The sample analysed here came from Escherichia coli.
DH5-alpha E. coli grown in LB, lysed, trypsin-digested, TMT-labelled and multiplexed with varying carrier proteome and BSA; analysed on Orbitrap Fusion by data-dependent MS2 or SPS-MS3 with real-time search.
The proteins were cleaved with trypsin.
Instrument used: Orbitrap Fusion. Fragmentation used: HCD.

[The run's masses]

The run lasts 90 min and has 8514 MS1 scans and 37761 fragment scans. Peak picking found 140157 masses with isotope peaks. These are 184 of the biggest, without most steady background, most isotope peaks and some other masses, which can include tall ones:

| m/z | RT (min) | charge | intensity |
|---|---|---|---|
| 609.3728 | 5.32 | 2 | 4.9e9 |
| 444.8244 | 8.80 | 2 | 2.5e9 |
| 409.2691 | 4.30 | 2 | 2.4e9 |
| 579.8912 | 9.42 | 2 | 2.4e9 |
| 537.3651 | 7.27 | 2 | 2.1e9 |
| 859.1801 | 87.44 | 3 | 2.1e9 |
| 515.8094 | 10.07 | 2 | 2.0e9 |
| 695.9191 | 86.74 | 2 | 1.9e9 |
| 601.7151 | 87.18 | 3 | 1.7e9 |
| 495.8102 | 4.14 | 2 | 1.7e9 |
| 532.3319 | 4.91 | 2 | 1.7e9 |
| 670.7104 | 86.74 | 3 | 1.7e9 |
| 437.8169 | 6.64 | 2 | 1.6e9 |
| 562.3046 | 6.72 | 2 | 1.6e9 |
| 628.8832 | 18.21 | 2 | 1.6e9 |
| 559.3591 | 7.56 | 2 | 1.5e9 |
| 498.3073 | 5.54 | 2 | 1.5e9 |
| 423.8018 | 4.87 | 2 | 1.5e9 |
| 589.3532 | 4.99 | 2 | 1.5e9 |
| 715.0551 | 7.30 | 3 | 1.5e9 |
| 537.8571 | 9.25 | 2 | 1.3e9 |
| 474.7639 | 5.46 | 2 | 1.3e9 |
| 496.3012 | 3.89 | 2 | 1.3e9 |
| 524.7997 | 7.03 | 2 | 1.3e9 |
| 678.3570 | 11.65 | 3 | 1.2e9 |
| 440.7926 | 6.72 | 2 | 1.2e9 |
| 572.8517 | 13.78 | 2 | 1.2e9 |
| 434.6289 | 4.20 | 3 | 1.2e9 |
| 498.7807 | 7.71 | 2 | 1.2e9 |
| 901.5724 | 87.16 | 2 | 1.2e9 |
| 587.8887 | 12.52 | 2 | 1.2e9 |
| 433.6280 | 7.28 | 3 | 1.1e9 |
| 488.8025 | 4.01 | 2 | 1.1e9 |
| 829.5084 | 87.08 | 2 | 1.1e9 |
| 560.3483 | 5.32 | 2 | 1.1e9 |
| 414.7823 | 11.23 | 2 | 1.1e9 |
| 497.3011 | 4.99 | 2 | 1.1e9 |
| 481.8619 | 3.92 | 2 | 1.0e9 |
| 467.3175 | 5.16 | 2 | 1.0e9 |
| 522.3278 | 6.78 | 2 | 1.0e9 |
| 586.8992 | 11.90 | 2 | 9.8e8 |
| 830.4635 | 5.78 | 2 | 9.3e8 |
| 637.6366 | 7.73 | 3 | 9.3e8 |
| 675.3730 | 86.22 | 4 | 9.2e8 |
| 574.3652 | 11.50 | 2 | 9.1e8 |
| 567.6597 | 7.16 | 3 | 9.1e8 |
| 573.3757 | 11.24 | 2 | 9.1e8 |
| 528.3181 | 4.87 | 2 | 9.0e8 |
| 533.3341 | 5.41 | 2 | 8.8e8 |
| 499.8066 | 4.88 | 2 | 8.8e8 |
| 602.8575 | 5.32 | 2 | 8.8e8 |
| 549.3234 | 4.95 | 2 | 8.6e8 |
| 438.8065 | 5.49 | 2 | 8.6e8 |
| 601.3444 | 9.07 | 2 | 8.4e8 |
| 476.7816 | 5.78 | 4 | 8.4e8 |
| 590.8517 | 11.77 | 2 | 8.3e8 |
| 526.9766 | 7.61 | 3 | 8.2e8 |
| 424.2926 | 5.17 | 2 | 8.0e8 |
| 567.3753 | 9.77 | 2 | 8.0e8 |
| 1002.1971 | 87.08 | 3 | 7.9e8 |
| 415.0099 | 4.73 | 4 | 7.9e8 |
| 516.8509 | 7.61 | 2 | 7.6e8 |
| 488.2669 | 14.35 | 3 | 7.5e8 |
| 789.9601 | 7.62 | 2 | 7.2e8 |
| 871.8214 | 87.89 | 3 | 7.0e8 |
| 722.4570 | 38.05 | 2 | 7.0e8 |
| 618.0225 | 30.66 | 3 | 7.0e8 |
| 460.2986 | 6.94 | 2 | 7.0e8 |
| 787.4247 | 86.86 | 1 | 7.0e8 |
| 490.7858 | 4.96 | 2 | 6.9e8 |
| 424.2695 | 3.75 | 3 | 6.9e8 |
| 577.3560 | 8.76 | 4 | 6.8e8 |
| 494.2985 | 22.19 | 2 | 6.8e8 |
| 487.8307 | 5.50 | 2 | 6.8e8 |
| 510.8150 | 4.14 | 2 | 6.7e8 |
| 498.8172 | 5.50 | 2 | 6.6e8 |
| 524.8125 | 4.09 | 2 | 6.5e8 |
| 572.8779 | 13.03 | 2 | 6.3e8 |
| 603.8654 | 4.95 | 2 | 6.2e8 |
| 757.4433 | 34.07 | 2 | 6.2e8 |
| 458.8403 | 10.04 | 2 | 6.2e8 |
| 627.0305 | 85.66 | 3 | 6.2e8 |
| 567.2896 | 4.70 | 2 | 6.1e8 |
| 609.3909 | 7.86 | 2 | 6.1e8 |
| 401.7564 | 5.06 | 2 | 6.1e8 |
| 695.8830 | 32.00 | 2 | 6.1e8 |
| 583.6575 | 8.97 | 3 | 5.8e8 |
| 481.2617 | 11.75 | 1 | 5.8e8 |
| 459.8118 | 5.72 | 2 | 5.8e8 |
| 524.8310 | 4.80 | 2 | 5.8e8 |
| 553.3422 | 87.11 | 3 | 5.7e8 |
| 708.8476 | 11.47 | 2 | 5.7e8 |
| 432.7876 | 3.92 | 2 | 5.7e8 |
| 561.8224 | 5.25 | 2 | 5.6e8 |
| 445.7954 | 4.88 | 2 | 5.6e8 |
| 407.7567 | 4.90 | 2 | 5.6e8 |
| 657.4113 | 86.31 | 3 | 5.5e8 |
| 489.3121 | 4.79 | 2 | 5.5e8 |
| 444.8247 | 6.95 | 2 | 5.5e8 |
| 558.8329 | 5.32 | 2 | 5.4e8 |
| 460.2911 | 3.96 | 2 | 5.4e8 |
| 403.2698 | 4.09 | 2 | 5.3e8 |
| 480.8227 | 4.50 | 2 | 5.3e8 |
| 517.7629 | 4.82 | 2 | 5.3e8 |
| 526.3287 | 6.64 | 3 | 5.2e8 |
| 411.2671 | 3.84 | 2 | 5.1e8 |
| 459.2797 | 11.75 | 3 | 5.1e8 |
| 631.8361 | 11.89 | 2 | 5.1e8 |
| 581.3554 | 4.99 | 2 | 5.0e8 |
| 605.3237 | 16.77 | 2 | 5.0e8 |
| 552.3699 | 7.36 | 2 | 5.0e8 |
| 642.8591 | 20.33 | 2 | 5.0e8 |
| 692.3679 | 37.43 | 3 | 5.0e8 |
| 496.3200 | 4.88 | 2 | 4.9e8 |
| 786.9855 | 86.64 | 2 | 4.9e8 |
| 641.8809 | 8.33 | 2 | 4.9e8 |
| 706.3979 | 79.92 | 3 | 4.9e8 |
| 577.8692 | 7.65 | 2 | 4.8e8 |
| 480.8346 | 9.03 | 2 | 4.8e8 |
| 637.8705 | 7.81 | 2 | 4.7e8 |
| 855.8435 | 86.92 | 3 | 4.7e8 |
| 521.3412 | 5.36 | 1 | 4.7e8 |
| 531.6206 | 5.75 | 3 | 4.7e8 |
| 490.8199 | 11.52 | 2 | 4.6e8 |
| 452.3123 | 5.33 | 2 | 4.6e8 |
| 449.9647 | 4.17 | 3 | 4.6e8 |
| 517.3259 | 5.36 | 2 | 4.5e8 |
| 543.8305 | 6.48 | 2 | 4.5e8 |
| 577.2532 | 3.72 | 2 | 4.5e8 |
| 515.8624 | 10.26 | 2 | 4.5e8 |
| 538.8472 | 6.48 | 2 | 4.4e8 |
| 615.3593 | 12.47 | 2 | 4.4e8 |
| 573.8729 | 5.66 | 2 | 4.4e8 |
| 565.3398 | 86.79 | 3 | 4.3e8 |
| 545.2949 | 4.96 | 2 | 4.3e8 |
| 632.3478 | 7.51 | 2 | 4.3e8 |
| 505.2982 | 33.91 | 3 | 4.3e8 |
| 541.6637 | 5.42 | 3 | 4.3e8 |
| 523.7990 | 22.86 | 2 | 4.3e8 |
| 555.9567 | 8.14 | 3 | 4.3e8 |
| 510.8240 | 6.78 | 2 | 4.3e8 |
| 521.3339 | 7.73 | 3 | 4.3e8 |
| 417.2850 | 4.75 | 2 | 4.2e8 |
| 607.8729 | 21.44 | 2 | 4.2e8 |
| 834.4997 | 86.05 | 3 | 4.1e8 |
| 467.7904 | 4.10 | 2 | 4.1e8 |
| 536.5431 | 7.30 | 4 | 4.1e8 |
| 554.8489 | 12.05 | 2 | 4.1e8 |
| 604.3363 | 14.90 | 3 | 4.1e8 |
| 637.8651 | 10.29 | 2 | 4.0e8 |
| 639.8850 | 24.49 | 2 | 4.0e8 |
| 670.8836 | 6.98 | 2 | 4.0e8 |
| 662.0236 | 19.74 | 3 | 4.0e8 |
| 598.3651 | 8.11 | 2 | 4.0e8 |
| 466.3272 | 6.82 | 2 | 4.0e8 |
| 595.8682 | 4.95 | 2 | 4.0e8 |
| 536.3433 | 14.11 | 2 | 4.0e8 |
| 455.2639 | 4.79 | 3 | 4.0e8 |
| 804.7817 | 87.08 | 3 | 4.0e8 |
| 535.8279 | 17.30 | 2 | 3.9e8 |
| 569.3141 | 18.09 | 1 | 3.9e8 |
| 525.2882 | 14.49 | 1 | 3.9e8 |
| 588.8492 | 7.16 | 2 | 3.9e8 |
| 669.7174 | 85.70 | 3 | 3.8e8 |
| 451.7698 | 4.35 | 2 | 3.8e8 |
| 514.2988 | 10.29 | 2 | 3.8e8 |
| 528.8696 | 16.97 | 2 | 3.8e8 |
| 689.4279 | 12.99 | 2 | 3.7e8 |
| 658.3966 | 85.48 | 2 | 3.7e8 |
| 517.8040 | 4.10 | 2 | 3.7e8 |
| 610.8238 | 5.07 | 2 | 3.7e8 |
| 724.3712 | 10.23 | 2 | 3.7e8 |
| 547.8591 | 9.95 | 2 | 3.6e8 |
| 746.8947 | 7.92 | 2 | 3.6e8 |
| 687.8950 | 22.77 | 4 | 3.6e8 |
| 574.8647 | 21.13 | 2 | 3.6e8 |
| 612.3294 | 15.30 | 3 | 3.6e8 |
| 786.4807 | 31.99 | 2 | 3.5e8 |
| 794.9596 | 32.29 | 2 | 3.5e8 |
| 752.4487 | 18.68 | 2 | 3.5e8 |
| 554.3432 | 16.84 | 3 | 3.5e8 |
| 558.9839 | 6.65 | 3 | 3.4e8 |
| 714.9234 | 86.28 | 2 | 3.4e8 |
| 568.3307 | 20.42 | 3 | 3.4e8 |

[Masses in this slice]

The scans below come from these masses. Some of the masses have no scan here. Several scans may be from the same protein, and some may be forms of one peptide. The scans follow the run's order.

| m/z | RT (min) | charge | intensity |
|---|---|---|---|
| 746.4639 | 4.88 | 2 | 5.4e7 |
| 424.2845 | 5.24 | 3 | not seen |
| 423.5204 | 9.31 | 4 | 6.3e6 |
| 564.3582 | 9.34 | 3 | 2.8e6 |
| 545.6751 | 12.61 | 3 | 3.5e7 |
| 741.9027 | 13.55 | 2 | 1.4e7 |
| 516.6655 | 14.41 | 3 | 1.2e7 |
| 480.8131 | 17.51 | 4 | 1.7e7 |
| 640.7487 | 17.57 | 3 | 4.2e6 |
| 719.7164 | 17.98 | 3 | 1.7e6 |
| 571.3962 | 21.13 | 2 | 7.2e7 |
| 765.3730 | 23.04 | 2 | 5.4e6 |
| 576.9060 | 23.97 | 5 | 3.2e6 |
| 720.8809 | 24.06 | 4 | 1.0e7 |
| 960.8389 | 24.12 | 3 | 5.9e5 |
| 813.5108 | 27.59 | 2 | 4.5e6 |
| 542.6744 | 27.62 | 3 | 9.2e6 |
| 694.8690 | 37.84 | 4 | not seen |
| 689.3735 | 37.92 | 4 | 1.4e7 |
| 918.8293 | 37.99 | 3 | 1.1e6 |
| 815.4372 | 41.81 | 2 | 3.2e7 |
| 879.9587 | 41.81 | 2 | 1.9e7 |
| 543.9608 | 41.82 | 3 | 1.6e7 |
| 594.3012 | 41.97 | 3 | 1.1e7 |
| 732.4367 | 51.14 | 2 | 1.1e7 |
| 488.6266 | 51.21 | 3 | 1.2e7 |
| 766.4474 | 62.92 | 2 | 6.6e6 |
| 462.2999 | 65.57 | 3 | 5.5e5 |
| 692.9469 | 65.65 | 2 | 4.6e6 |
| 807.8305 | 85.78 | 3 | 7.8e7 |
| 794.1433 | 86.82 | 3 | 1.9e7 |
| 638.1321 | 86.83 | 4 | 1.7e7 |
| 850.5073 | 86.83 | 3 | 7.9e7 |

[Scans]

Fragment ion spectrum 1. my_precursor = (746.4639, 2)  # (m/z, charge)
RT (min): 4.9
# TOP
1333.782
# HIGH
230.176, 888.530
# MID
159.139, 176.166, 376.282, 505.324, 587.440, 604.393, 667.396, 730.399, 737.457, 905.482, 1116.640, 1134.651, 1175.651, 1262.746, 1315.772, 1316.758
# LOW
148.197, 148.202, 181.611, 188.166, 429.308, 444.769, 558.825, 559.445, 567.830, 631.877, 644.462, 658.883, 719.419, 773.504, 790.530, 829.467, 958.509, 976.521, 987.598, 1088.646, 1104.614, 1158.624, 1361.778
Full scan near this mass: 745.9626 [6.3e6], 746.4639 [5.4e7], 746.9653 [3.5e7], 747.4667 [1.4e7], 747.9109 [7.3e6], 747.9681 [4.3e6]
Candidates, best first:
1. [+229.1629]-K[+229.1629]GEDVEK[+229.1629] (0.99)
Source protein: Small ribosomal subunit protein uS3 (rpsC, P0A7V5)
Fragment ions:
- 376.282: y1
- 505.324: y2
- 604.393: y3
- 719.419: y4
- 905.482: y6
- 587.440: b1
- 644.462: b2
- 773.504: b3
- 888.530: b4
- 444.769: b4²⁺
- 987.598: b5
- 1116.640: b6
- 558.825: b6²⁺
- 559.445: a1
- 1088.646: a6
- 737.457: precursor-H2O²⁺

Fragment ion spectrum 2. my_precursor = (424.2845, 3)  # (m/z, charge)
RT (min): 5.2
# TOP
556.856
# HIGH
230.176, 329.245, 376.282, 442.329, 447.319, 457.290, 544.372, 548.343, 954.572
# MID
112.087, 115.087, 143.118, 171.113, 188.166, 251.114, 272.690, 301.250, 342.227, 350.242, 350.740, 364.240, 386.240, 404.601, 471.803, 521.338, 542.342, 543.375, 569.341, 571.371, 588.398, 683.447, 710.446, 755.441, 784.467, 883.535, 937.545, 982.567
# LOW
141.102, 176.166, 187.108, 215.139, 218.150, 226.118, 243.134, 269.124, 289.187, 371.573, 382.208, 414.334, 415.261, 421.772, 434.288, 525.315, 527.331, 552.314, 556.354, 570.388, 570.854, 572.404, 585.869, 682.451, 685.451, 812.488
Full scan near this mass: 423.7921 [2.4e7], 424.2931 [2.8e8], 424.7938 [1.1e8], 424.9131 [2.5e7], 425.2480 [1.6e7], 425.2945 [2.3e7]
Candidates, best first:
1. [+229.1629]-VIERPAK[+229.1629] (0.99)
Source protein: Small ribosomal subunit protein uS3 (rpsC, P0A7V5)
Fragment ions:
- 376.282: y1
- 447.319: y2
- 544.372: y3
- 272.690: y3²⁺
- 350.740: y4²⁺
- 415.261: y5²⁺
- 471.803: y6²⁺
- 329.245: b1
- 442.329: b2
- 571.371: b3
- 364.240: b4²⁺
- 683.447: y4-NH3
- 342.227: y4-NH3²⁺
- 812.488: y5-NH3
- 710.446: b4-NH3
- 301.250: a1
- 414.334: a2
- 543.375: a3
- 112.087: imm(R-NH3)

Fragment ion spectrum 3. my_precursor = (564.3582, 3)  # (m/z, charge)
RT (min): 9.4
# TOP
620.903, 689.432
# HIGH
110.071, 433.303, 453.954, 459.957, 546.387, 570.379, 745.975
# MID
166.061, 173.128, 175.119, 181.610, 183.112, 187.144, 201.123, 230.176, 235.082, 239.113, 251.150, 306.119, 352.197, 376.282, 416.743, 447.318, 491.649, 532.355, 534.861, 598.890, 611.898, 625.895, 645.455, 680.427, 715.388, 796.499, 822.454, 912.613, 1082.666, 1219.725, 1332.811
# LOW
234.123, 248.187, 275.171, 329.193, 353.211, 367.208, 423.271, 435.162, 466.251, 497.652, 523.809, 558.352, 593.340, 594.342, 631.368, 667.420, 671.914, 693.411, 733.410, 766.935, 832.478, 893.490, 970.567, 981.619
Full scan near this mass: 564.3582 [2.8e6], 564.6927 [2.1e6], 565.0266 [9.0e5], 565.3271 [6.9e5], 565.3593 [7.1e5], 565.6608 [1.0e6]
Candidates, best first:
1. VTIHTARPGIVIGK[+229.1629] (0.99)
Source protein: Small ribosomal subunit protein uS3 (rpsC, P0A7V5)
Fragment ions:
- 376.282: y1
- 433.303: y2
- 546.387: y3
- 645.455: y4
- 912.613: y7
- 534.861: y8²⁺
- 570.379: y9²⁺
- 620.903: y10²⁺
- 689.432: y11²⁺
- 459.957: y11³⁺
- 745.975: y12²⁺
- 497.652: y12³⁺
- 796.499: y13²⁺
- 201.123: b2
- 523.809: b10²⁺
- 611.898: y10-H2O²⁺
- 680.427: y11-H2O²⁺
- 183.112: b2-H2O
- 173.128: a2
- 558.352: precursor-H2O³⁺
- 239.113: internal-HT
- 251.150: internal-IH
- 329.193: internal-TAR
- 352.197: internal-TIH
- 466.251: internal-HTAR
- 110.071: imm(H)

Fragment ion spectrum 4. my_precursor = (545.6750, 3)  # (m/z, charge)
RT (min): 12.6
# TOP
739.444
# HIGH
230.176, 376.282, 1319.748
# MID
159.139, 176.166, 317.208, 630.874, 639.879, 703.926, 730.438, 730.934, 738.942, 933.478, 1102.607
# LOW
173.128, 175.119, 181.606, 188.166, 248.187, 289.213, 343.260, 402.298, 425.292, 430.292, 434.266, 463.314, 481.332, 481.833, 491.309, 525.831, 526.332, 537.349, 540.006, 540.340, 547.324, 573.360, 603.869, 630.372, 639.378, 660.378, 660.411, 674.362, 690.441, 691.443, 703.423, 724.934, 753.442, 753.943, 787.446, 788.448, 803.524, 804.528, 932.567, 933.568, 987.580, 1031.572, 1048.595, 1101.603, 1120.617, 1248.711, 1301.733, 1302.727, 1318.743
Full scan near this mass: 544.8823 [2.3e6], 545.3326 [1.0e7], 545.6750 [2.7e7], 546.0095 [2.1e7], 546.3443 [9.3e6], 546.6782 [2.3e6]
Candidates, best first:
1. [+229.1629]-SLDEIK[+229.1629]DK[+229.1629] (0.90)
Source protein: Superoxide dismutase [Cu-Zn] (sodC, P0AGD2)
Fragment ions:
- 376.282: y1
- 491.309: y2
- 481.332: y4²⁺
- 317.208: b1
- 430.292: b2
- 674.362: b4
- 787.446: b5
- 630.372: b7²⁺
- 537.349: y5-NH3²⁺
- 289.213: a1
- 402.298: a2
- 540.006: precursor-NH3³⁺
- 540.340: precursor-NH3³⁺ isotope

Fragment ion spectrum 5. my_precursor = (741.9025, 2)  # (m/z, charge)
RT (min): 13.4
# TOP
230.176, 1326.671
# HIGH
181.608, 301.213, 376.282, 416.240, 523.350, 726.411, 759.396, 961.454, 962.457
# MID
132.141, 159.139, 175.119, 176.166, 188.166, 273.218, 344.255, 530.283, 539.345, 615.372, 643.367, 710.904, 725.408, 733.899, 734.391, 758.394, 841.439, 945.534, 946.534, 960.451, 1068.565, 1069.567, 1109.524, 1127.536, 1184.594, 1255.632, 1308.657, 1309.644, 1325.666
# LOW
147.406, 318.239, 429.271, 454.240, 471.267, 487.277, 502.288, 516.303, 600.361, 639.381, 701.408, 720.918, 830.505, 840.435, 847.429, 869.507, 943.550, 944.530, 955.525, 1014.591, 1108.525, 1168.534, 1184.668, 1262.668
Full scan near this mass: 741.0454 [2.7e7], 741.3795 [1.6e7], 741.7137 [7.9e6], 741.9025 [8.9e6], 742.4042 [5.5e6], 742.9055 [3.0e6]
Candidates, best first:
1. [+229.1629]-ADNLDSDFK[+229.1629] (0.99)
Source protein: Small ribosomal subunit protein uS3 (rpsC, P0A7V5)
Fragment ions:
- 376.282: y1
- 523.350: y2
- 725.408: y4
- 840.435: y5
- 301.213: b1
- 416.240: b2
- 530.283: b3
- 643.367: b4
- 758.394: b5
- 960.451: b7
- 273.218: a1
- 502.288: a3
- 615.372: a4

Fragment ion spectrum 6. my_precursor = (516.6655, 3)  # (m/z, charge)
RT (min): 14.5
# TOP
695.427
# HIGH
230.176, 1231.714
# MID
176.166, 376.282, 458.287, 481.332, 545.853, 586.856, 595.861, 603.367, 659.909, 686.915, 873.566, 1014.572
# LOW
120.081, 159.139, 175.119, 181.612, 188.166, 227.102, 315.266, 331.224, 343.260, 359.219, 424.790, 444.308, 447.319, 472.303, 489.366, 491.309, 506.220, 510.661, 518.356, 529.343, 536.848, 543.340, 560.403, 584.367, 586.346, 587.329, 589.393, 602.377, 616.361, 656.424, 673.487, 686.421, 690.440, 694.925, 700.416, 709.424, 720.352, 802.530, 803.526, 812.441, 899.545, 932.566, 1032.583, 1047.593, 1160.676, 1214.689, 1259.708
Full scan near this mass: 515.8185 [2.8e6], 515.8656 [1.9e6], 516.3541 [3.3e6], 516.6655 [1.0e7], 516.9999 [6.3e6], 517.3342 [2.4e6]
Compared with scan 4, this peptide measures about 87.03 Da lighter. The peaks in common include scan 4's y1, y2 and y4²⁺. Moved by the same mass, divided by the ion's charge: that scan's b2 to 343.260 (b1 here), b4 to 587.329 (b3 here), b5 to 700.416 (b4 here), b7²⁺ to 586.856 (b6²⁺ here).
Candidates, best first:
1. [+229.1629]-LDEIK[+229.1629]DK[+229.1629] (0.99)
Source protein: Superoxide dismutase [Cu-Zn] (sodC, P0AGD2)
Fragment ions:
- 376.282: y1
- 491.309: y2
- 424.790: y3²⁺
- 481.332: y4²⁺
- 545.853: y5²⁺
- 603.367: y6²⁺
- 343.260: b1
- 458.287: b2
- 587.329: b3
- 700.416: b4
- 529.343: b5²⁺
- 586.856: b6²⁺
- 536.848: y5-H2O²⁺
- 315.266: a1
- 510.661: precursor-H2O³⁺

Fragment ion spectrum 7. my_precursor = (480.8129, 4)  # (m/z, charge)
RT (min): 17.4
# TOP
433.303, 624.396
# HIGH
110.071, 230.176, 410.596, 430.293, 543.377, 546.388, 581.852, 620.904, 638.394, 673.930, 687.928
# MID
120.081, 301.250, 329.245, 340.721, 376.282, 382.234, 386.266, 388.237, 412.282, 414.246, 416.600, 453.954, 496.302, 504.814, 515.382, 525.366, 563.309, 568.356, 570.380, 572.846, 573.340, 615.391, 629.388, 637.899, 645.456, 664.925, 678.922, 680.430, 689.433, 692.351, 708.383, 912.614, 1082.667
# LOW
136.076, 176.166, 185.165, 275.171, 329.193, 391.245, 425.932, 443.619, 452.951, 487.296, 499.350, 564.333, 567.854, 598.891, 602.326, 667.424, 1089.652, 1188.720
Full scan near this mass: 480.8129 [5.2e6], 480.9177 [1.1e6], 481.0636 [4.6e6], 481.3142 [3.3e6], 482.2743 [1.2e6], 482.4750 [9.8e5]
Against scan 3, this peptide measures about 229.17 Da heavier. Shared peaks include scan 3's y1, y2, y3, y4, y7, y9²⁺, y10²⁺ and y11²⁺. Shifted by that mass, divided by the ion's charge: scan 3's b2 to 430.293, b10²⁺ to 638.394.
Candidates, best first:
1. [+229.1629]-VTIHTARPGIVIGK[+229.1629] (0.99)
Source protein: Small ribosomal subunit protein uS3 (rpsC, P0A7V5)
Fragment ions:
- 376.282: y1
- 433.303: y2
- 546.388: y3
- 645.456: y4
- 912.614: y7
- 570.380: y9²⁺
- 620.904: y10²⁺
- 689.433: y11²⁺
- 329.245: b1
- 430.293: b2
- 543.377: b3
- 680.430: b4
- 340.721: b4²⁺
- 391.245: b5²⁺
- 504.814: b7²⁺
- 581.852: b9²⁺
- 388.237: b9³⁺
- 638.394: b10²⁺
- 425.932: b10³⁺
- 687.928: b11²⁺
- 412.282: b2-H2O
- 525.366: b3-H2O
- 382.234: b5-H2O²⁺
- 496.302: b7-NH3²⁺
- 572.846: b9-H2O²⁺
- 573.340: b9-NH3²⁺
- 629.388: b10-H2O²⁺
- 678.922: b11-H2O²⁺
- 301.250: a1
- 515.382: a3
- 329.193: internal-TAR
- 110.071: imm(H)

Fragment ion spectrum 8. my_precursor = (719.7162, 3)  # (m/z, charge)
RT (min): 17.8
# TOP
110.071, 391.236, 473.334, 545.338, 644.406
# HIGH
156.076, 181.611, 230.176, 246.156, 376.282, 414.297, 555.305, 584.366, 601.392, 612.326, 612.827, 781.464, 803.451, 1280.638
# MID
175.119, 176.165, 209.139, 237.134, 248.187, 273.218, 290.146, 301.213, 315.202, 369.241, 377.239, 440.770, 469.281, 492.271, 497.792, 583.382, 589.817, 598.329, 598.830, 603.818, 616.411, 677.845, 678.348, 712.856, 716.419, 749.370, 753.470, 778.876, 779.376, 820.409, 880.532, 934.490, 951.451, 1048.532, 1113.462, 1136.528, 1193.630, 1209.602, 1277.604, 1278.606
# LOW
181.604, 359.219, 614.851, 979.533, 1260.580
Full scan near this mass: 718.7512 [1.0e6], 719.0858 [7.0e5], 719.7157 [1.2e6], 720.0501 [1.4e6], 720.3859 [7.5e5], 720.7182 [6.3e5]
Candidates, best first:
1. [+229.1629]-ALMVHVGGDNMSDQPK[+229.1629] (0.99)
Source protein: Superoxide dismutase [Cu-Zn] (sodC, P0AGD2)
Fragment ions:
- 376.282: y1
- 473.334: y2
- 601.392: y3
- 716.419: y4
- 803.451: y5
- 934.490: y6
- 1048.532: y7
- 1277.604: y10
- 301.213: b1
- 414.297: b2
- 545.338: b3
- 644.406: b4
- 781.464: b5
- 391.236: b5²⁺
- 880.532: b6
- 440.770: b6²⁺
- 469.281: b7²⁺
- 497.792: b8²⁺
- 555.305: b9²⁺
- 612.326: b10²⁺
- 677.845: b11²⁺
- 778.876: b13²⁺
- 583.382: y3-H2O
- 584.366: y3-NH3
- 1260.580: y10-NH3
- 603.818: b10-NH3²⁺
- 712.856: b12-NH3²⁺
- 273.218: a1
- 616.411: a4
- 753.470: a5
- 209.139: internal-VH-CO
- 237.134: internal-VH
- 110.071: imm(H)
- 612.827: b10²⁺ isotope
- 678.348: b11²⁺ isotope
- 1278.606: y10 isotope

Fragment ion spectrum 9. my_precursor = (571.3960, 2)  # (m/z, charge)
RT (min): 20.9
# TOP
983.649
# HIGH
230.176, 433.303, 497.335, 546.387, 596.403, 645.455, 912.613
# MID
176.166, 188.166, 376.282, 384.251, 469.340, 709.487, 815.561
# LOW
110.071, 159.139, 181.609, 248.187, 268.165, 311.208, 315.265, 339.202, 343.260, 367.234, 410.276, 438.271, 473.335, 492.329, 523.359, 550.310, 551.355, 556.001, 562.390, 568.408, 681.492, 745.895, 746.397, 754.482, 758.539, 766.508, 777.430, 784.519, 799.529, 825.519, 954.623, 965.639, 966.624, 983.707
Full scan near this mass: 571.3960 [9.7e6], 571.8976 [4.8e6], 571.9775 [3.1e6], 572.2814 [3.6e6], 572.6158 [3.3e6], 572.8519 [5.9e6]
Against scan 3, this peptide measures about 549.28 Da lighter. Shared peaks include scan 3's y1, y2, y3 and y4.
Candidates, best first:
1. [+229.1629]-PGIVIGK[+229.1629] (0.99)
Source protein: Small ribosomal subunit protein uS3 (rpsC, P0A7V5)
Fragment ions:
- 376.282: y1
- 433.303: y2
- 546.387: y3
- 645.455: y4
- 758.539: y5
- 815.561: y6
- 384.251: b2
- 497.335: b3
- 596.403: b4
- 709.487: b5
- 766.508: b6
- 469.340: a3
- 568.408: a4
- 681.492: a5
- 562.390: precursor-H2O²⁺

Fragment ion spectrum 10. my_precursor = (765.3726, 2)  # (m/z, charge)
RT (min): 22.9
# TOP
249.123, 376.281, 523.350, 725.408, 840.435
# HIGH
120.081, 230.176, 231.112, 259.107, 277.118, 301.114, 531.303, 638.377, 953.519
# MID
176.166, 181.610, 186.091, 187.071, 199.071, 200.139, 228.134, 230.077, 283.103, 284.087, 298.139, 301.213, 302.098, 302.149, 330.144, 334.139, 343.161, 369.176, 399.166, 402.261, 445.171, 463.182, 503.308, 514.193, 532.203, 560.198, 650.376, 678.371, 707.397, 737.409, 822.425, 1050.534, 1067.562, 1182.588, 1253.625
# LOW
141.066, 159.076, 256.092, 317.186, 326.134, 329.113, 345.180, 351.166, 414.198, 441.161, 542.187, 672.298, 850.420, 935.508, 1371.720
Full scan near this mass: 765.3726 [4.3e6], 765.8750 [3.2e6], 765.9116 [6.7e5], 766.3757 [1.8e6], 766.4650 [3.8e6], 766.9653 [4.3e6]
Compared with scan 5, this peptide measures about 46.94 Da heavier. Recurring here: scan 5's y1, y2, y4 and y5. Moved by the same mass: scan 5's b2 to 463.182 (b4 here).
Candidates, best first:
1. EFADNLDSDFK[+229.1629] (0.99)
Source protein: Small ribosomal subunit protein uS3 (rpsC, P0A7V5)
Fragment ions:
- 376.281: y1
- 523.350: y2
- 638.377: y3
- 725.408: y4
- 840.435: y5
- 953.519: y6
- 1067.562: y7
- 1182.588: y8
- 1253.625: y9
- 277.118: b2
- 463.182: b4
- 707.397: y4-H2O
- 822.425: y5-H2O
- 935.508: y6-H2O
- 1050.534: y7-NH3
- 259.107: b2-H2O
- 330.144: b3-H2O
- 445.171: b4-H2O
- 560.198: b5-NH3
- 672.298: b6-H2O
- 249.123: a2
- 159.076: internal-AD-CO
- 187.071: internal-AD
- 200.139: internal-NL-CO
- 228.134: internal-NL
- 230.077: internal-DN
- 301.114: internal-ADN
- 334.139: internal-FAD
- 343.161: internal-DNL
- 414.198: internal-ADNL
- 120.081: imm(F)

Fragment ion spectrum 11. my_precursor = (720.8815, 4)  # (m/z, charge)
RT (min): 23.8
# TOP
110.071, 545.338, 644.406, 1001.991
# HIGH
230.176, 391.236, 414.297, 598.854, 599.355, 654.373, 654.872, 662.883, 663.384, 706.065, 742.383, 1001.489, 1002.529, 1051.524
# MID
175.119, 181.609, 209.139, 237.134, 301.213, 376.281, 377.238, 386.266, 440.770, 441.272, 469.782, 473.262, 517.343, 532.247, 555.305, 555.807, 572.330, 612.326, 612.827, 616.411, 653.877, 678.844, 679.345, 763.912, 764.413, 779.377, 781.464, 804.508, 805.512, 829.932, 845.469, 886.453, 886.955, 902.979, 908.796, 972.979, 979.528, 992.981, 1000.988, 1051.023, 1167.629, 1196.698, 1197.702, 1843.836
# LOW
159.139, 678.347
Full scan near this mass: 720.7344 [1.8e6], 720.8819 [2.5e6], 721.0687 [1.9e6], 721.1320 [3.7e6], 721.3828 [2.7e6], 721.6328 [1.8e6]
Compared with scan 8, this peptide measures about 723.37 Da heavier. Recurring here: that scan's b2, b3, b4, b5, b5²⁺, b6²⁺, b9²⁺ and b10²⁺. Moved by the same mass: that scan's y2 to 1196.698 (y10 here).
Candidates, best first:
1. [+229.1629]-ALMVHVGGDNMSDQPK[+229.1629]PLGGGGER (0.99)
Source protein: Superoxide dismutase [Cu-Zn] (sodC, P0AGD2)
Fragment ions:
- 175.119: y1
- 532.247: y6
- 742.383: y8
- 1196.698: y10
- 598.854: y10²⁺
- 662.883: y11²⁺
- 763.912: y13²⁺
- 886.453: y15²⁺
- 1000.988: y18²⁺
- 301.213: b1
- 414.297: b2
- 545.338: b3
- 644.406: b4
- 781.464: b5
- 391.236: b5²⁺
- 440.770: b6²⁺
- 555.305: b9²⁺
- 612.326: b10²⁺
- 653.877: y11-H2O²⁺
- 654.373: y11-NH3²⁺
- 517.343: a3
- 616.411: a4
- 209.139: internal-VH-CO
- 237.134: internal-VH
- 110.071: imm(H)
- 555.807: b9²⁺ isotope
- 599.355: y10²⁺ isotope
- 612.827: b10²⁺ isotope
- 654.872: y11-NH3²⁺ isotope
- 663.384: y11²⁺ isotope
- 764.413: y13²⁺ isotope
- 1197.702: y10 isotope

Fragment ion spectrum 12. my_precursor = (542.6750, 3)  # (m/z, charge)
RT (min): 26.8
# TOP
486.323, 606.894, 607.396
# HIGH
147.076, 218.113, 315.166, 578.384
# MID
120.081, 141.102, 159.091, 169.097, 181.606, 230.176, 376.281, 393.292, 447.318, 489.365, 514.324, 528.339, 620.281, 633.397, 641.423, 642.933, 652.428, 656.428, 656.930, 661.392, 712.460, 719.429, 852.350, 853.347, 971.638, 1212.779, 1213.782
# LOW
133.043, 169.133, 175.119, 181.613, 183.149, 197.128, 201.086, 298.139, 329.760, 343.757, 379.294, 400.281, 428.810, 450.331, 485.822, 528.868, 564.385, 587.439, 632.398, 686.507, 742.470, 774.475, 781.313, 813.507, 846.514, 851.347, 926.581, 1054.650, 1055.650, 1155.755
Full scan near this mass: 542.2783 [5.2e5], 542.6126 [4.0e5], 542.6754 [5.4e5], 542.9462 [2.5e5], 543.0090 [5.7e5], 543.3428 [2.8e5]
Candidates, best first:
1. [+229.1629]-K[+229.1629]VVADIAGVPAQ (0.99)
Source protein: Small ribosomal subunit protein uS3 (rpsC, P0A7V5)
Fragment ions:
- 147.076: y1
- 218.113: y2
- 315.166: y3
- 587.439: b1
- 686.507: b2
- 343.757: b2²⁺
- 393.292: b3²⁺
- 428.810: b4²⁺
- 971.638: b5
- 486.323: b5²⁺
- 1155.755: b7
- 578.384: b7²⁺
- 1212.779: b8
- 606.894: b8²⁺
- 656.428: b9²⁺
- 201.086: y2-NH3
- 298.139: y3-NH3
- 813.507: precursor²⁺
- 141.102: internal-PA-CO
- 169.097: internal-PA
- 607.396: b8²⁺ isotope
- 656.930: b9²⁺ isotope
- 1213.782: b8 isotope

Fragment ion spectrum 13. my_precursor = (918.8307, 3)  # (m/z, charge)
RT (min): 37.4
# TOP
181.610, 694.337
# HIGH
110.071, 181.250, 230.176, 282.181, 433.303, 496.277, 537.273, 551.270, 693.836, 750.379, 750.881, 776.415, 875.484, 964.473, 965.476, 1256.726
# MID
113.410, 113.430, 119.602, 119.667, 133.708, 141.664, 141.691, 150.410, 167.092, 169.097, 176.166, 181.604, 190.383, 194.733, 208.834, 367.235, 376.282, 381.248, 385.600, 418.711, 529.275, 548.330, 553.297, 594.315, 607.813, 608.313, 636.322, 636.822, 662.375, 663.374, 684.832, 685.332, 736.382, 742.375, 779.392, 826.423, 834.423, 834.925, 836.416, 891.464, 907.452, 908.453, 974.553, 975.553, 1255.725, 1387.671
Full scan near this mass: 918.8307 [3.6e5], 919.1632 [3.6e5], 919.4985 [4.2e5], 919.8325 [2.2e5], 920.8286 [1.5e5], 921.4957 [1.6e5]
Candidates, best first:
1. [+229.1629]-HEGPEGAGHLGDLPALVVNNDGK[+229.1629] (0.99)
Source protein: Superoxide dismutase [Cu-Zn] (sodC, P0AGD2)
Fragment ions:
- 376.282: y1
- 433.303: y2
- 548.330: y3
- 662.375: y4
- 776.415: y5
- 875.484: y6
- 974.553: y7
- 1255.725: y10
- 367.235: b1
- 496.277: b2
- 553.297: b3
- 779.392: b5
- 836.416: b6
- 418.711: b6²⁺
- 907.452: b7
- 964.473: b8
- 551.270: b9²⁺
- 607.813: b10²⁺
- 636.322: b11²⁺
- 693.836: b12²⁺
- 750.379: b13²⁺
- 834.423: b15²⁺
- 684.832: b12-H2O²⁺
- 282.181: internal-LPA
- 110.071: imm(H)
- 694.337: b12²⁺ isotope
- 750.881: b13²⁺ isotope
- 965.476: b8 isotope

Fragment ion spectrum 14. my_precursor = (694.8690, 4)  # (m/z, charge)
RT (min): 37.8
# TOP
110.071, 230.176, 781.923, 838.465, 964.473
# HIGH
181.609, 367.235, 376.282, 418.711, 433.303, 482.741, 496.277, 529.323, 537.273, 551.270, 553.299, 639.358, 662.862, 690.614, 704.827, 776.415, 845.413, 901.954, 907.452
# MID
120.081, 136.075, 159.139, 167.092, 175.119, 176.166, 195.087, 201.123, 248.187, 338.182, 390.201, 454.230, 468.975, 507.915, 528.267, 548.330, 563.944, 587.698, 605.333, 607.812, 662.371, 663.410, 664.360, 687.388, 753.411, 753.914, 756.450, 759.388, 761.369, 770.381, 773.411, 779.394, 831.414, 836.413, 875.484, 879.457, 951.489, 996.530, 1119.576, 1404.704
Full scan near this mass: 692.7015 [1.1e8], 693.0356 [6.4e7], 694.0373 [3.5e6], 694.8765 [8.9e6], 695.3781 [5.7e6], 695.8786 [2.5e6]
Relative to scan 13, this peptide measures about 21.98 Da heavier. Recurring here: that scan's b9²⁺, b10²⁺, y1, y2, y3, y4, y5 and y6. Shifted by that mass, divided by the ion's charge: scan 13's b12²⁺ to 704.827, b13²⁺ to 761.369, b15²⁺ to 845.413.
Candidates, best first:
1. [+229.1629]-HEGPEGAGHLGDLPALVVNNDGK[+229.1629] with a sodium ion in place of a proton (+21.982 Da) (unlocalised) (0.90)
Source protein: Superoxide dismutase [Cu-Zn] (sodC, P0AGD2)
Fragment ions:
- 376.282: y1
- 433.303: y2
- 548.330: y3
- 662.371: y4
- 776.415: y5
- 875.484: y6
- 753.411: y12²⁺
- 781.923: y13²⁺
- 838.465: y14²⁺
- 367.235: b1
- 496.277: b2
- 553.299: b3
- 779.394: b5
- 390.201: b5²⁺
- 836.413: b6
- 418.711: b6²⁺
- 907.452: b7
- 454.230: b7²⁺
- 964.473: b8
- 482.741: b8²⁺
- 551.270: b9²⁺
- 607.812: b10²⁺
- 704.827: b12²⁺
- 761.369: b13²⁺
- 507.915: b13³⁺
- 845.413: b15²⁺
- 563.944: b15³⁺
- 901.954: b16²⁺
- 951.489: b17²⁺
- 759.388: y5-NH3
- 773.411: y13-NH3²⁺
- 879.457: a7
- 690.614: precursor-NH3⁴⁺
- 167.092: internal-GH-CO
- 195.087: internal-GH
- 110.071: imm(H)
- 753.914: y12²⁺ isotope

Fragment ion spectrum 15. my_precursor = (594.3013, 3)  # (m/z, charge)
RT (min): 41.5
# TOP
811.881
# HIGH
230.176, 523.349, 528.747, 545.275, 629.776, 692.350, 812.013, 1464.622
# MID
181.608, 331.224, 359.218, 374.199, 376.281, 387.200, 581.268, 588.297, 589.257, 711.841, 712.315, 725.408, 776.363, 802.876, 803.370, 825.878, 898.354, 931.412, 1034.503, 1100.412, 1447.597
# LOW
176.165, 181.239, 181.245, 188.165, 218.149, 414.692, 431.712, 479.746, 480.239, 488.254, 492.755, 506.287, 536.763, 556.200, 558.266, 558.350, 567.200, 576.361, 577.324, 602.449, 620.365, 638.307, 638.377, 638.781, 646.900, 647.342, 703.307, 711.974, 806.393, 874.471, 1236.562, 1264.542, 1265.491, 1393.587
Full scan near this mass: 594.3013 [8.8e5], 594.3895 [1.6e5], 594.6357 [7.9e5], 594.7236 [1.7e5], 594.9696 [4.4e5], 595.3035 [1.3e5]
Compared with scan 10, the neutral mass is about 251.15 Da heavier. The peaks in common include scan 10's y1, y2, y3 and y4.
Candidates, best first:
1. [+229.1629]-EFADNLDSDFK[+229.1629], carrying a sodium ion in place of a proton (+21.982 Da) at an undetermined site (0.90)
Source protein: Small ribosomal subunit protein uS3 (rpsC, P0A7V5)
Fragment ions:
- 376.281: y1
- 523.349: y2
- 638.377: y3
- 725.408: y4
- 431.712: y5²⁺
- 488.254: y6²⁺
- 545.275: y7²⁺
- 638.307: y9²⁺
- 711.841: y10²⁺
- 359.218: b1
- 506.287: b2
- 577.324: b3
- 692.350: b4
- 806.393: b5
- 620.365: y3-H2O
- 479.746: y6-NH3²⁺
- 536.763: y7-NH3²⁺
- 331.224: a1
- 588.297: precursor-H2O³⁺

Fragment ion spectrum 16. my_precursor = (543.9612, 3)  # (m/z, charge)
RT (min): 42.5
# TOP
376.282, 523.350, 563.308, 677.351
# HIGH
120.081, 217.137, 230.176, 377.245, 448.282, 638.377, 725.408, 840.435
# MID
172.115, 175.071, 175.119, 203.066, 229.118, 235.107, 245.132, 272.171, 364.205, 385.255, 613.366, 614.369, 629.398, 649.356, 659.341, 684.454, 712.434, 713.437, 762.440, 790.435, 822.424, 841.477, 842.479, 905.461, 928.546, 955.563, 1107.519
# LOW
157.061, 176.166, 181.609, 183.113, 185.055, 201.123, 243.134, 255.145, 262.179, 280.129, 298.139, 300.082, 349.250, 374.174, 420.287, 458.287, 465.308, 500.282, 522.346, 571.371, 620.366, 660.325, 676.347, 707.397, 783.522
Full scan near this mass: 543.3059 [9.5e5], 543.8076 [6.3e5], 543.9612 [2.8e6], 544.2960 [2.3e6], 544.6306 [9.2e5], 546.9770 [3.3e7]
Relative to scan 10, the neutral mass is about 100.13 Da heavier. The peaks in common include that scan's y1, y2, y3, y4 and y5. Shifted by that mass: scan 10's b2 to 377.245 (b1 here), b4 to 563.308 (b3 here).
Candidates, best first:
1. [+229.1629]-FADNLDSDFK[+229.1629] (0.99)
Source protein: Small ribosomal subunit protein uS3 (rpsC, P0A7V5)
Fragment ions:
- 376.282: y1
- 523.350: y2
- 262.179: y2²⁺
- 638.377: y3
- 725.408: y4
- 840.435: y5
- 377.245: b1
- 448.282: b2
- 563.308: b3
- 677.351: b4
- 790.435: b5
- 905.461: b6
- 1107.519: b8
- 620.366: y3-H2O
- 707.397: y4-H2O
- 822.424: y5-H2O
- 659.341: b4-H2O
- 660.325: b4-NH3
- 349.250: a1
- 420.287: a2
- 649.356: a4
- 762.440: a5
- 175.071: internal-DS-CO
- 185.055: internal-DS-H2O
- 201.123: internal-LD-CO
- 203.066: internal-DS
- 229.118: internal-LD
- 120.081: imm(F)

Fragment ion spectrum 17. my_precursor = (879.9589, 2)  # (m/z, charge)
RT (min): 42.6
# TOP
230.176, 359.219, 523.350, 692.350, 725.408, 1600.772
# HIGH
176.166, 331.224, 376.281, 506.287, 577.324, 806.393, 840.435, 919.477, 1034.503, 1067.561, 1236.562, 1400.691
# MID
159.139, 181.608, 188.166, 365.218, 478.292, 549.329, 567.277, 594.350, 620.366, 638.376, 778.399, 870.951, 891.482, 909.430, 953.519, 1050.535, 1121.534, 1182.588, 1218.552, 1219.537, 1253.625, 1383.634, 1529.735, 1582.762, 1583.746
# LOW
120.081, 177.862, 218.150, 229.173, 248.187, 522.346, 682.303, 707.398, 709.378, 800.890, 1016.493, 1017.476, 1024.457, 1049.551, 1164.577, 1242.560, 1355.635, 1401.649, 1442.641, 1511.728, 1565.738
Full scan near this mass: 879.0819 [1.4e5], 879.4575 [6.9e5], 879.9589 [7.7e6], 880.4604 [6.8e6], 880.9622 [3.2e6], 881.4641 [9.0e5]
Compared with scan 10, the neutral mass is about 229.17 Da heavier. Shared peaks include that scan's y2, y3, y4, y5, y6, y7, y8 and y9. Shifted by that mass: scan 10's b2 to 506.287, b4 to 692.350.
Candidates, best first:
1. [+229.1629]-EFADNLDSDFK[+229.1629] (0.99)
Source protein: Small ribosomal subunit protein uS3 (rpsC, P0A7V5)
Fragment ions:
- 376.281: y1
- 523.350: y2
- 638.376: y3
- 725.408: y4
- 840.435: y5
- 953.519: y6
- 1067.561: y7
- 1182.588: y8
- 1253.625: y9
- 1400.691: y10
- 359.219: b1
- 506.287: b2
- 577.324: b3
- 692.350: b4
- 806.393: b5
- 919.477: b6
- 1034.503: b7
- 1121.534: b8
- 1236.562: b9
- 1383.634: b10
- 620.366: y3-H2O
- 707.398: y4-H2O
- 1049.551: y7-H2O
- 1050.535: y7-NH3
- 1164.577: y8-H2O
- 1016.493: b7-H2O
- 1017.476: b7-NH3
- 1218.552: b9-H2O
- 1219.537: b9-NH3
- 331.224: a1
- 478.292: a2
- 549.329: a3
- 778.399: a5
- 891.482: a6
- 1355.635: a10
- 870.951: precursor-H2O²⁺
- 120.081: imm(F)

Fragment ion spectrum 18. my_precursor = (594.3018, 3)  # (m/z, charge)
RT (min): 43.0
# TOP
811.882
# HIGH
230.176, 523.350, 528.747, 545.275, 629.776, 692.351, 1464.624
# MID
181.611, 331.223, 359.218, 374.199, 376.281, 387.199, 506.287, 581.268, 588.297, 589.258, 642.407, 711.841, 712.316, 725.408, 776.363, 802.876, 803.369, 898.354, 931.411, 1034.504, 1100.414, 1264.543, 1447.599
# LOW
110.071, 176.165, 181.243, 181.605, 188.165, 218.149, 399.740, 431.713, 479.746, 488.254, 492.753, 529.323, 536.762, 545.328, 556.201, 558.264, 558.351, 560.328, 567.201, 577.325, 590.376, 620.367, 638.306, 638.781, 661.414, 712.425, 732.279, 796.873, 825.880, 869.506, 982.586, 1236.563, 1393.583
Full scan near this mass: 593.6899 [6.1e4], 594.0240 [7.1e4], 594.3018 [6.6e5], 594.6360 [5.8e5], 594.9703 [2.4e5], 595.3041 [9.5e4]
Candidates, best first: no confident match

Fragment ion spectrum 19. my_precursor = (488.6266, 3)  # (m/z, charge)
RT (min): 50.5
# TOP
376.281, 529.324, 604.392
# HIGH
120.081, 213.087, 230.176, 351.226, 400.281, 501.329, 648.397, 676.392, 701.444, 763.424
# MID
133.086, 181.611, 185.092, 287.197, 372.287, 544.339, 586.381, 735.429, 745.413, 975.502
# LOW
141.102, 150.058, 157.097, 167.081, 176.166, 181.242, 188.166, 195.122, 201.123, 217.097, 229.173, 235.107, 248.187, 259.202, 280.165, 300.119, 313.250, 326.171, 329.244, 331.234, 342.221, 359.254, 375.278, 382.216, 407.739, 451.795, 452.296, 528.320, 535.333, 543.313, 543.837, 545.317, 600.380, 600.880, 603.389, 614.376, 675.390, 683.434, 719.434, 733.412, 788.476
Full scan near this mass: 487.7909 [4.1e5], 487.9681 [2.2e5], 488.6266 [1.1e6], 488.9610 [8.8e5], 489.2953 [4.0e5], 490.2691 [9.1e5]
Candidates, best first:
1. [+229.1629]-GLEFSPDLK[+229.1629] (0.99)
Source protein: Superoxide dismutase [Cu-Zn] (sodC, P0AGD2)
Fragment ions:
- 376.281: y1
- 604.392: y3
- 701.444: y4
- 351.226: y4²⁺
- 788.476: y5
- 287.197: b1
- 400.281: b2
- 529.324: b3
- 676.392: b4
- 763.424: b5
- 975.502: b7
- 359.254: y1-NH3
- 586.381: y3-H2O
- 683.434: y4-H2O
- 342.221: y4-H2O²⁺
- 745.413: b5-H2O
- 259.202: a1
- 372.287: a2
- 501.329: a3
- 648.397: a4
- 735.429: a5
- 157.097: internal-SP-CO
- 167.081: internal-SP-H2O
- 185.092: internal-SP
- 213.087: internal-PD
- 217.097: internal-FS-H2O
- 235.107: internal-FS
- 300.119: internal-SPD
- 326.171: internal-PDL
- 120.081: imm(F)

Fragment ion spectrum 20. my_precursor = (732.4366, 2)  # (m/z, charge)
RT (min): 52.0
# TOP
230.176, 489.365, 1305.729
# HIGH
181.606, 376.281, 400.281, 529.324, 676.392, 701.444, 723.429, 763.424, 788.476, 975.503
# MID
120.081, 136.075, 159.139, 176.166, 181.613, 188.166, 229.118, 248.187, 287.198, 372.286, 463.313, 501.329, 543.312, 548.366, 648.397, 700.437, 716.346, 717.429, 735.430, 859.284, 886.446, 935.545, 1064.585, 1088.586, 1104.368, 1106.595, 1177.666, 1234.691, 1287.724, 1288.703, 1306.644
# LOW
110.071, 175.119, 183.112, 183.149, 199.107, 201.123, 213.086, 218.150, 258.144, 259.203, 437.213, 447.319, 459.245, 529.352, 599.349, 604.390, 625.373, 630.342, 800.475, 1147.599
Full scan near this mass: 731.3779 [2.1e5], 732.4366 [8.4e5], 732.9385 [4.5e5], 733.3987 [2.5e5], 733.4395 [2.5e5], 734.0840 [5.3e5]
The same neutral mass as scan 19, at another charge, but 2 min later. Shared peaks include scan 19's b3, b4, b5, b7, y1, y3, y4 and y5.
Candidates, best first:
1. [+229.1629]-GLEFSPDLK[+229.1629] (0.99)
Source protein: Superoxide dismutase [Cu-Zn] (sodC, P0AGD2)
Fragment ions:
- 376.281: y1
- 489.365: y2
- 604.390: y3
- 701.444: y4
- 788.476: y5
- 935.545: y6
- 1064.585: y7
- 1177.666: y8
- 287.198: b1
- 400.281: b2
- 529.324: b3
- 676.392: b4
- 763.424: b5
- 975.503: b7
- 1088.586: b8
- 259.203: a1
- 372.286: a2
- 501.329: a3
- 648.397: a4
- 735.430: a5
- 723.429: precursor-H2O²⁺
- 201.123: internal-DL-CO
- 213.086: internal-PD
- 229.118: internal-DL
- 120.081: imm(F)

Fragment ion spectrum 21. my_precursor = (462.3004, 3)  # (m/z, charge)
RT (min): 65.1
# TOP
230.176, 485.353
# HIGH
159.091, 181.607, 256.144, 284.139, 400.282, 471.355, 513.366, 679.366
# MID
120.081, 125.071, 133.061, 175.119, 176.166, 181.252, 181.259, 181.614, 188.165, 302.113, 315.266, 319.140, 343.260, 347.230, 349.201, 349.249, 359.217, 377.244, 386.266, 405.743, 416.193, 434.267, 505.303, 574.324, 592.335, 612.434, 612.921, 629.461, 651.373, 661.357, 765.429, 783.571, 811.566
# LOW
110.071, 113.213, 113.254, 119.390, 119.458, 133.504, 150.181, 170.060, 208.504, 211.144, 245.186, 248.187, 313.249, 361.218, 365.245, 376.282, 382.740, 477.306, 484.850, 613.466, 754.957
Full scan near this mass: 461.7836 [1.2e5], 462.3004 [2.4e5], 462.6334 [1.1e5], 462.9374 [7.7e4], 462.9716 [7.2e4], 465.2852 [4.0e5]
Candidates, best first:
1. [+229.1629]-LGIVK[+229.1629]PWN (0.99)
Source protein: Small ribosomal subunit protein uS3 (rpsC, P0A7V5)
Fragment ions:
- 133.061: y1
- 319.140: y2
- 416.193: y3
- 343.260: b1
- 400.282: b2
- 513.366: b3
- 612.434: b4
- 485.353: b5²⁺
- 302.113: y2-NH3
- 315.266: a1
- 159.091: imm(W)

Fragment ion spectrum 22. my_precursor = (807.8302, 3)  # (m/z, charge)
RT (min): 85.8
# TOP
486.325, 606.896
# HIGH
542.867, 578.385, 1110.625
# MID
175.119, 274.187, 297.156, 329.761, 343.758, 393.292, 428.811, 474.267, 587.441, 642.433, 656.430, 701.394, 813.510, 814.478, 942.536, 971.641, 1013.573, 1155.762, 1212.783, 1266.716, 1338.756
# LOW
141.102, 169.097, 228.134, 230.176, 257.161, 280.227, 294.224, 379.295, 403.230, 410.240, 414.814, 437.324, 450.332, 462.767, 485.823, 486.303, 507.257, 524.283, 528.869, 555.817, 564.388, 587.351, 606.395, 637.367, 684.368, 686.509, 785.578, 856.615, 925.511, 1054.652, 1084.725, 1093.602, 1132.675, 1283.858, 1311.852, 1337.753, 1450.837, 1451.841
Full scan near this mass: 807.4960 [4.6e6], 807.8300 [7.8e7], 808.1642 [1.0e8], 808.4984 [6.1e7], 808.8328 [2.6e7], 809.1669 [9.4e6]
Against scan 12, the neutral mass is about 795.47 Da heavier. The peaks in common include that scan's b4²⁺, b5, b5²⁺, b7, b7²⁺, b8, b8²⁺ and b9²⁺. Shifted by that mass: that scan's y1 to 942.536 (y8 here), y2 to 1013.573 (y9 here), y3 to 1110.625 (y10 here).
Candidates, best first:
1. [+229.1629]-K[+229.1629]VVADIAGVPAQINIAEVR (0.99)
Source protein: Small ribosomal subunit protein uS3 (rpsC, P0A7V5)
Fragment ions:
- 175.119: y1
- 274.187: y2
- 403.230: y3
- 474.267: y4
- 587.351: y5
- 701.394: y6
- 814.478: y7
- 942.536: y8
- 1013.573: y9
- 1110.625: y10
- 555.817: y10²⁺
- 1266.716: y12
- 1337.753: y13
- 1450.837: y14
- 587.441: b1
- 294.224: b1²⁺
- 686.509: b2
- 343.758: b2²⁺
- 785.578: b3
- 393.292: b3²⁺
- 856.615: b4
- 428.811: b4²⁺
- 971.641: b5
- 486.325: b5²⁺
- 1084.725: b6
- 542.867: b6²⁺
- 1155.762: b7
- 578.385: b7²⁺
- 1212.783: b8
- 606.896: b8²⁺
- 1311.852: b9
- 656.430: b9²⁺
- 257.161: y2-NH3
- 684.368: y6-NH3
- 925.511: y8-NH3
- 462.767: y8-H2O²⁺
- 1093.602: y10-NH3
- 1283.858: a9
- 141.102: internal-PA-CO
- 169.097: internal-PA
- 228.134: internal-IN
- 297.156: internal-PAQ
- 1338.756: y13 isotope
- 1451.841: y14 isotope

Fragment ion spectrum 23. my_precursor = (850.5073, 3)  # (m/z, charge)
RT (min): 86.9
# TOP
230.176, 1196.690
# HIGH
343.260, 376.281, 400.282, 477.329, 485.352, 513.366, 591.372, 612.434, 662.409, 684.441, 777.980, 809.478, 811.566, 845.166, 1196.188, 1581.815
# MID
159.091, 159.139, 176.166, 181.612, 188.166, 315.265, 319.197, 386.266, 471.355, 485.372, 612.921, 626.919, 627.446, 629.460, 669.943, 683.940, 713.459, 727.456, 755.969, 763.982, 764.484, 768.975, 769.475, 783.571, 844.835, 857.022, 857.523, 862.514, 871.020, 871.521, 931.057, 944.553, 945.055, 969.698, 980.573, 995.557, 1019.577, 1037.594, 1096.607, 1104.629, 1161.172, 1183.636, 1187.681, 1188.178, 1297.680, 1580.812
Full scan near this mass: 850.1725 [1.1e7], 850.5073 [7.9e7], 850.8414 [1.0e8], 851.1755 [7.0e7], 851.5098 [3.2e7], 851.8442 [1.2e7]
Against scan 21, the neutral mass is about 1164.62 Da heavier. Recurring here: that scan's b1, b2, b3, b4 and b5²⁺. Moved by the same mass: that scan's y1 to 1297.680 (y9 here), y3 to 1580.812 (y11 here).
Candidates, best first:
1. [+229.1629]-LGIVK[+229.1629]PWNSTWFANTK[+229.1629] (0.99)
Source protein: Small ribosomal subunit protein uS3 (rpsC, P0A7V5)
Fragment ions:
- 376.281: y1
- 477.329: y2
- 591.372: y3
- 662.409: y4
- 809.478: y5
- 995.557: y6
- 1096.607: y7
- 1183.636: y8
- 1297.680: y9
- 1580.812: y11
- 343.260: b1
- 400.282: b2
- 513.366: b3
- 612.434: b4
- 969.698: b5
- 485.352: b5²⁺
- 626.919: b7²⁺
- 683.940: b8²⁺
- 727.456: b9²⁺
- 777.980: b10²⁺
- 871.020: b11²⁺
- 944.553: b12²⁺
- 768.975: b10-H2O²⁺
- 769.475: b10-NH3²⁺
- 862.514: b11-NH3²⁺
- 315.265: a1
- 485.372: a3
- 844.835: precursor-NH3³⁺
- 627.446: internal-GIVK[+229.1629]
- 159.091: imm(W)
- 684.441: b8²⁺ isotope
- 845.166: precursor-NH3³⁺ isotope
- 871.521: b11²⁺ isotope
- 945.055: b12²⁺ isotope
- 1581.815: y11 isotope

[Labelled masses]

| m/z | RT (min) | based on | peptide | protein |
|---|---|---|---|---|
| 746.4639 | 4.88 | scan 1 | [+229.1629]-K[+229.1629]GEDVEK[+229.1629] | rpsC |
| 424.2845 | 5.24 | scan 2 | [+229.1629]-VIERPAK[+229.1629] | rpsC |
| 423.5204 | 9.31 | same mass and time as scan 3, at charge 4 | VTIHTARPGIVIGK[+229.1629] | rpsC |
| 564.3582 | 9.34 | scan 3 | VTIHTARPGIVIGK[+229.1629] | rpsC |
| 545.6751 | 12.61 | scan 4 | [+229.1629]-SLDEIK[+229.1629]DK[+229.1629] | sodC |
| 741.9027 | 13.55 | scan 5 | [+229.1629]-ADNLDSDFK[+229.1629] | rpsC |
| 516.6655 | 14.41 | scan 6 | [+229.1629]-LDEIK[+229.1629]DK[+229.1629] | sodC |
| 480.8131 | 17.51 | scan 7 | [+229.1629]-VTIHTARPGIVIGK[+229.1629] | rpsC |
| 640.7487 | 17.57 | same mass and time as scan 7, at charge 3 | [+229.1629]-VTIHTARPGIVIGK[+229.1629] | rpsC |
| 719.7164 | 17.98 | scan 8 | [+229.1629]-ALMVHVGGDNMSDQPK[+229.1629] | sodC |
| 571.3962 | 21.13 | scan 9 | [+229.1629]-PGIVIGK[+229.1629] | rpsC |
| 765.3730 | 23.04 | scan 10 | EFADNLDSDFK[+229.1629] | rpsC |
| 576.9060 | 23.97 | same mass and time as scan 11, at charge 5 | [+229.1629]-ALMVHVGGDNMSDQPK[+229.1629]PLGGGGER | sodC |
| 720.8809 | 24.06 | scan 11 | [+229.1629]-ALMVHVGGDNMSDQPK[+229.1629]PLGGGGER | sodC |
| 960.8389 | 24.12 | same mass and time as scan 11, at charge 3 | [+229.1629]-ALMVHVGGDNMSDQPK[+229.1629]PLGGGGER | sodC |
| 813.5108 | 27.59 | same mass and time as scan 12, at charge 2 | [+229.1629]-K[+229.1629]VVADIAGVPAQ | rpsC |
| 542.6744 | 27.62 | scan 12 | [+229.1629]-K[+229.1629]VVADIAGVPAQ | rpsC |
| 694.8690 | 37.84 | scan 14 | [+229.1629]-HEGPEGAGHLGDLPALVVNNDGK[+229.1629] with a sodium ion in place of a proton (+21.982 Da); the site is not settled | sodC |
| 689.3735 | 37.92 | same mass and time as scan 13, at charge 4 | [+229.1629]-HEGPEGAGHLGDLPALVVNNDGK[+229.1629] | sodC |
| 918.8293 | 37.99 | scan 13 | [+229.1629]-HEGPEGAGHLGDLPALVVNNDGK[+229.1629] | sodC |
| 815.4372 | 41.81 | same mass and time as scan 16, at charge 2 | [+229.1629]-FADNLDSDFK[+229.1629] | rpsC |
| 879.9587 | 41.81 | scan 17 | [+229.1629]-EFADNLDSDFK[+229.1629] | rpsC |
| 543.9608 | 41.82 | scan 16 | [+229.1629]-FADNLDSDFK[+229.1629] | rpsC |
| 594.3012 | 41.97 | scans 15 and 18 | [+229.1629]-EFADNLDSDFK[+229.1629] plus a sodium ion in place of a proton (+21.982 Da), site not determined | rpsC |
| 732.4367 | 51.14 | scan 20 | [+229.1629]-GLEFSPDLK[+229.1629] | sodC |
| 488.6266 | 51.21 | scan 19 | [+229.1629]-GLEFSPDLK[+229.1629] | sodC |
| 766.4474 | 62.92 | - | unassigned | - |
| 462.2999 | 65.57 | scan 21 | [+229.1629]-LGIVK[+229.1629]PWN | rpsC |
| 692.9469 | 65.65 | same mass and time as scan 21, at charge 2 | [+229.1629]-LGIVK[+229.1629]PWN | rpsC |
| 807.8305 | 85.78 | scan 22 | [+229.1629]-K[+229.1629]VVADIAGVPAQINIAEVR | rpsC |
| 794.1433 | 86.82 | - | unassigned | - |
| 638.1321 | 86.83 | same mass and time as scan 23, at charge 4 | [+229.1629]-LGIVK[+229.1629]PWNSTWFANTK[+229.1629] | rpsC |
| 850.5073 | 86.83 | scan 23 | [+229.1629]-LGIVK[+229.1629]PWNSTWFANTK[+229.1629] | rpsC |

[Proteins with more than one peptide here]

- Scans 1, 2, 3, 5, 7, 9, 10, 12, 15, 16, 17, 21, 22 and 23: 11 peptides of Small ribosomal subunit protein uS3 (rpsC, P0A7V5). These scans cover residues 12-38, 56-62, 66-86 and 89-107 of its 233 residues.
- Scans 4, 6, 8, 11, 13, 14, 19 and 20: 6 peptides of Superoxide dismutase [Cu-Zn] (sodC, P0AGD2). These scans cover residues 49-57, 101-123 and 135-166 of its 173 residues.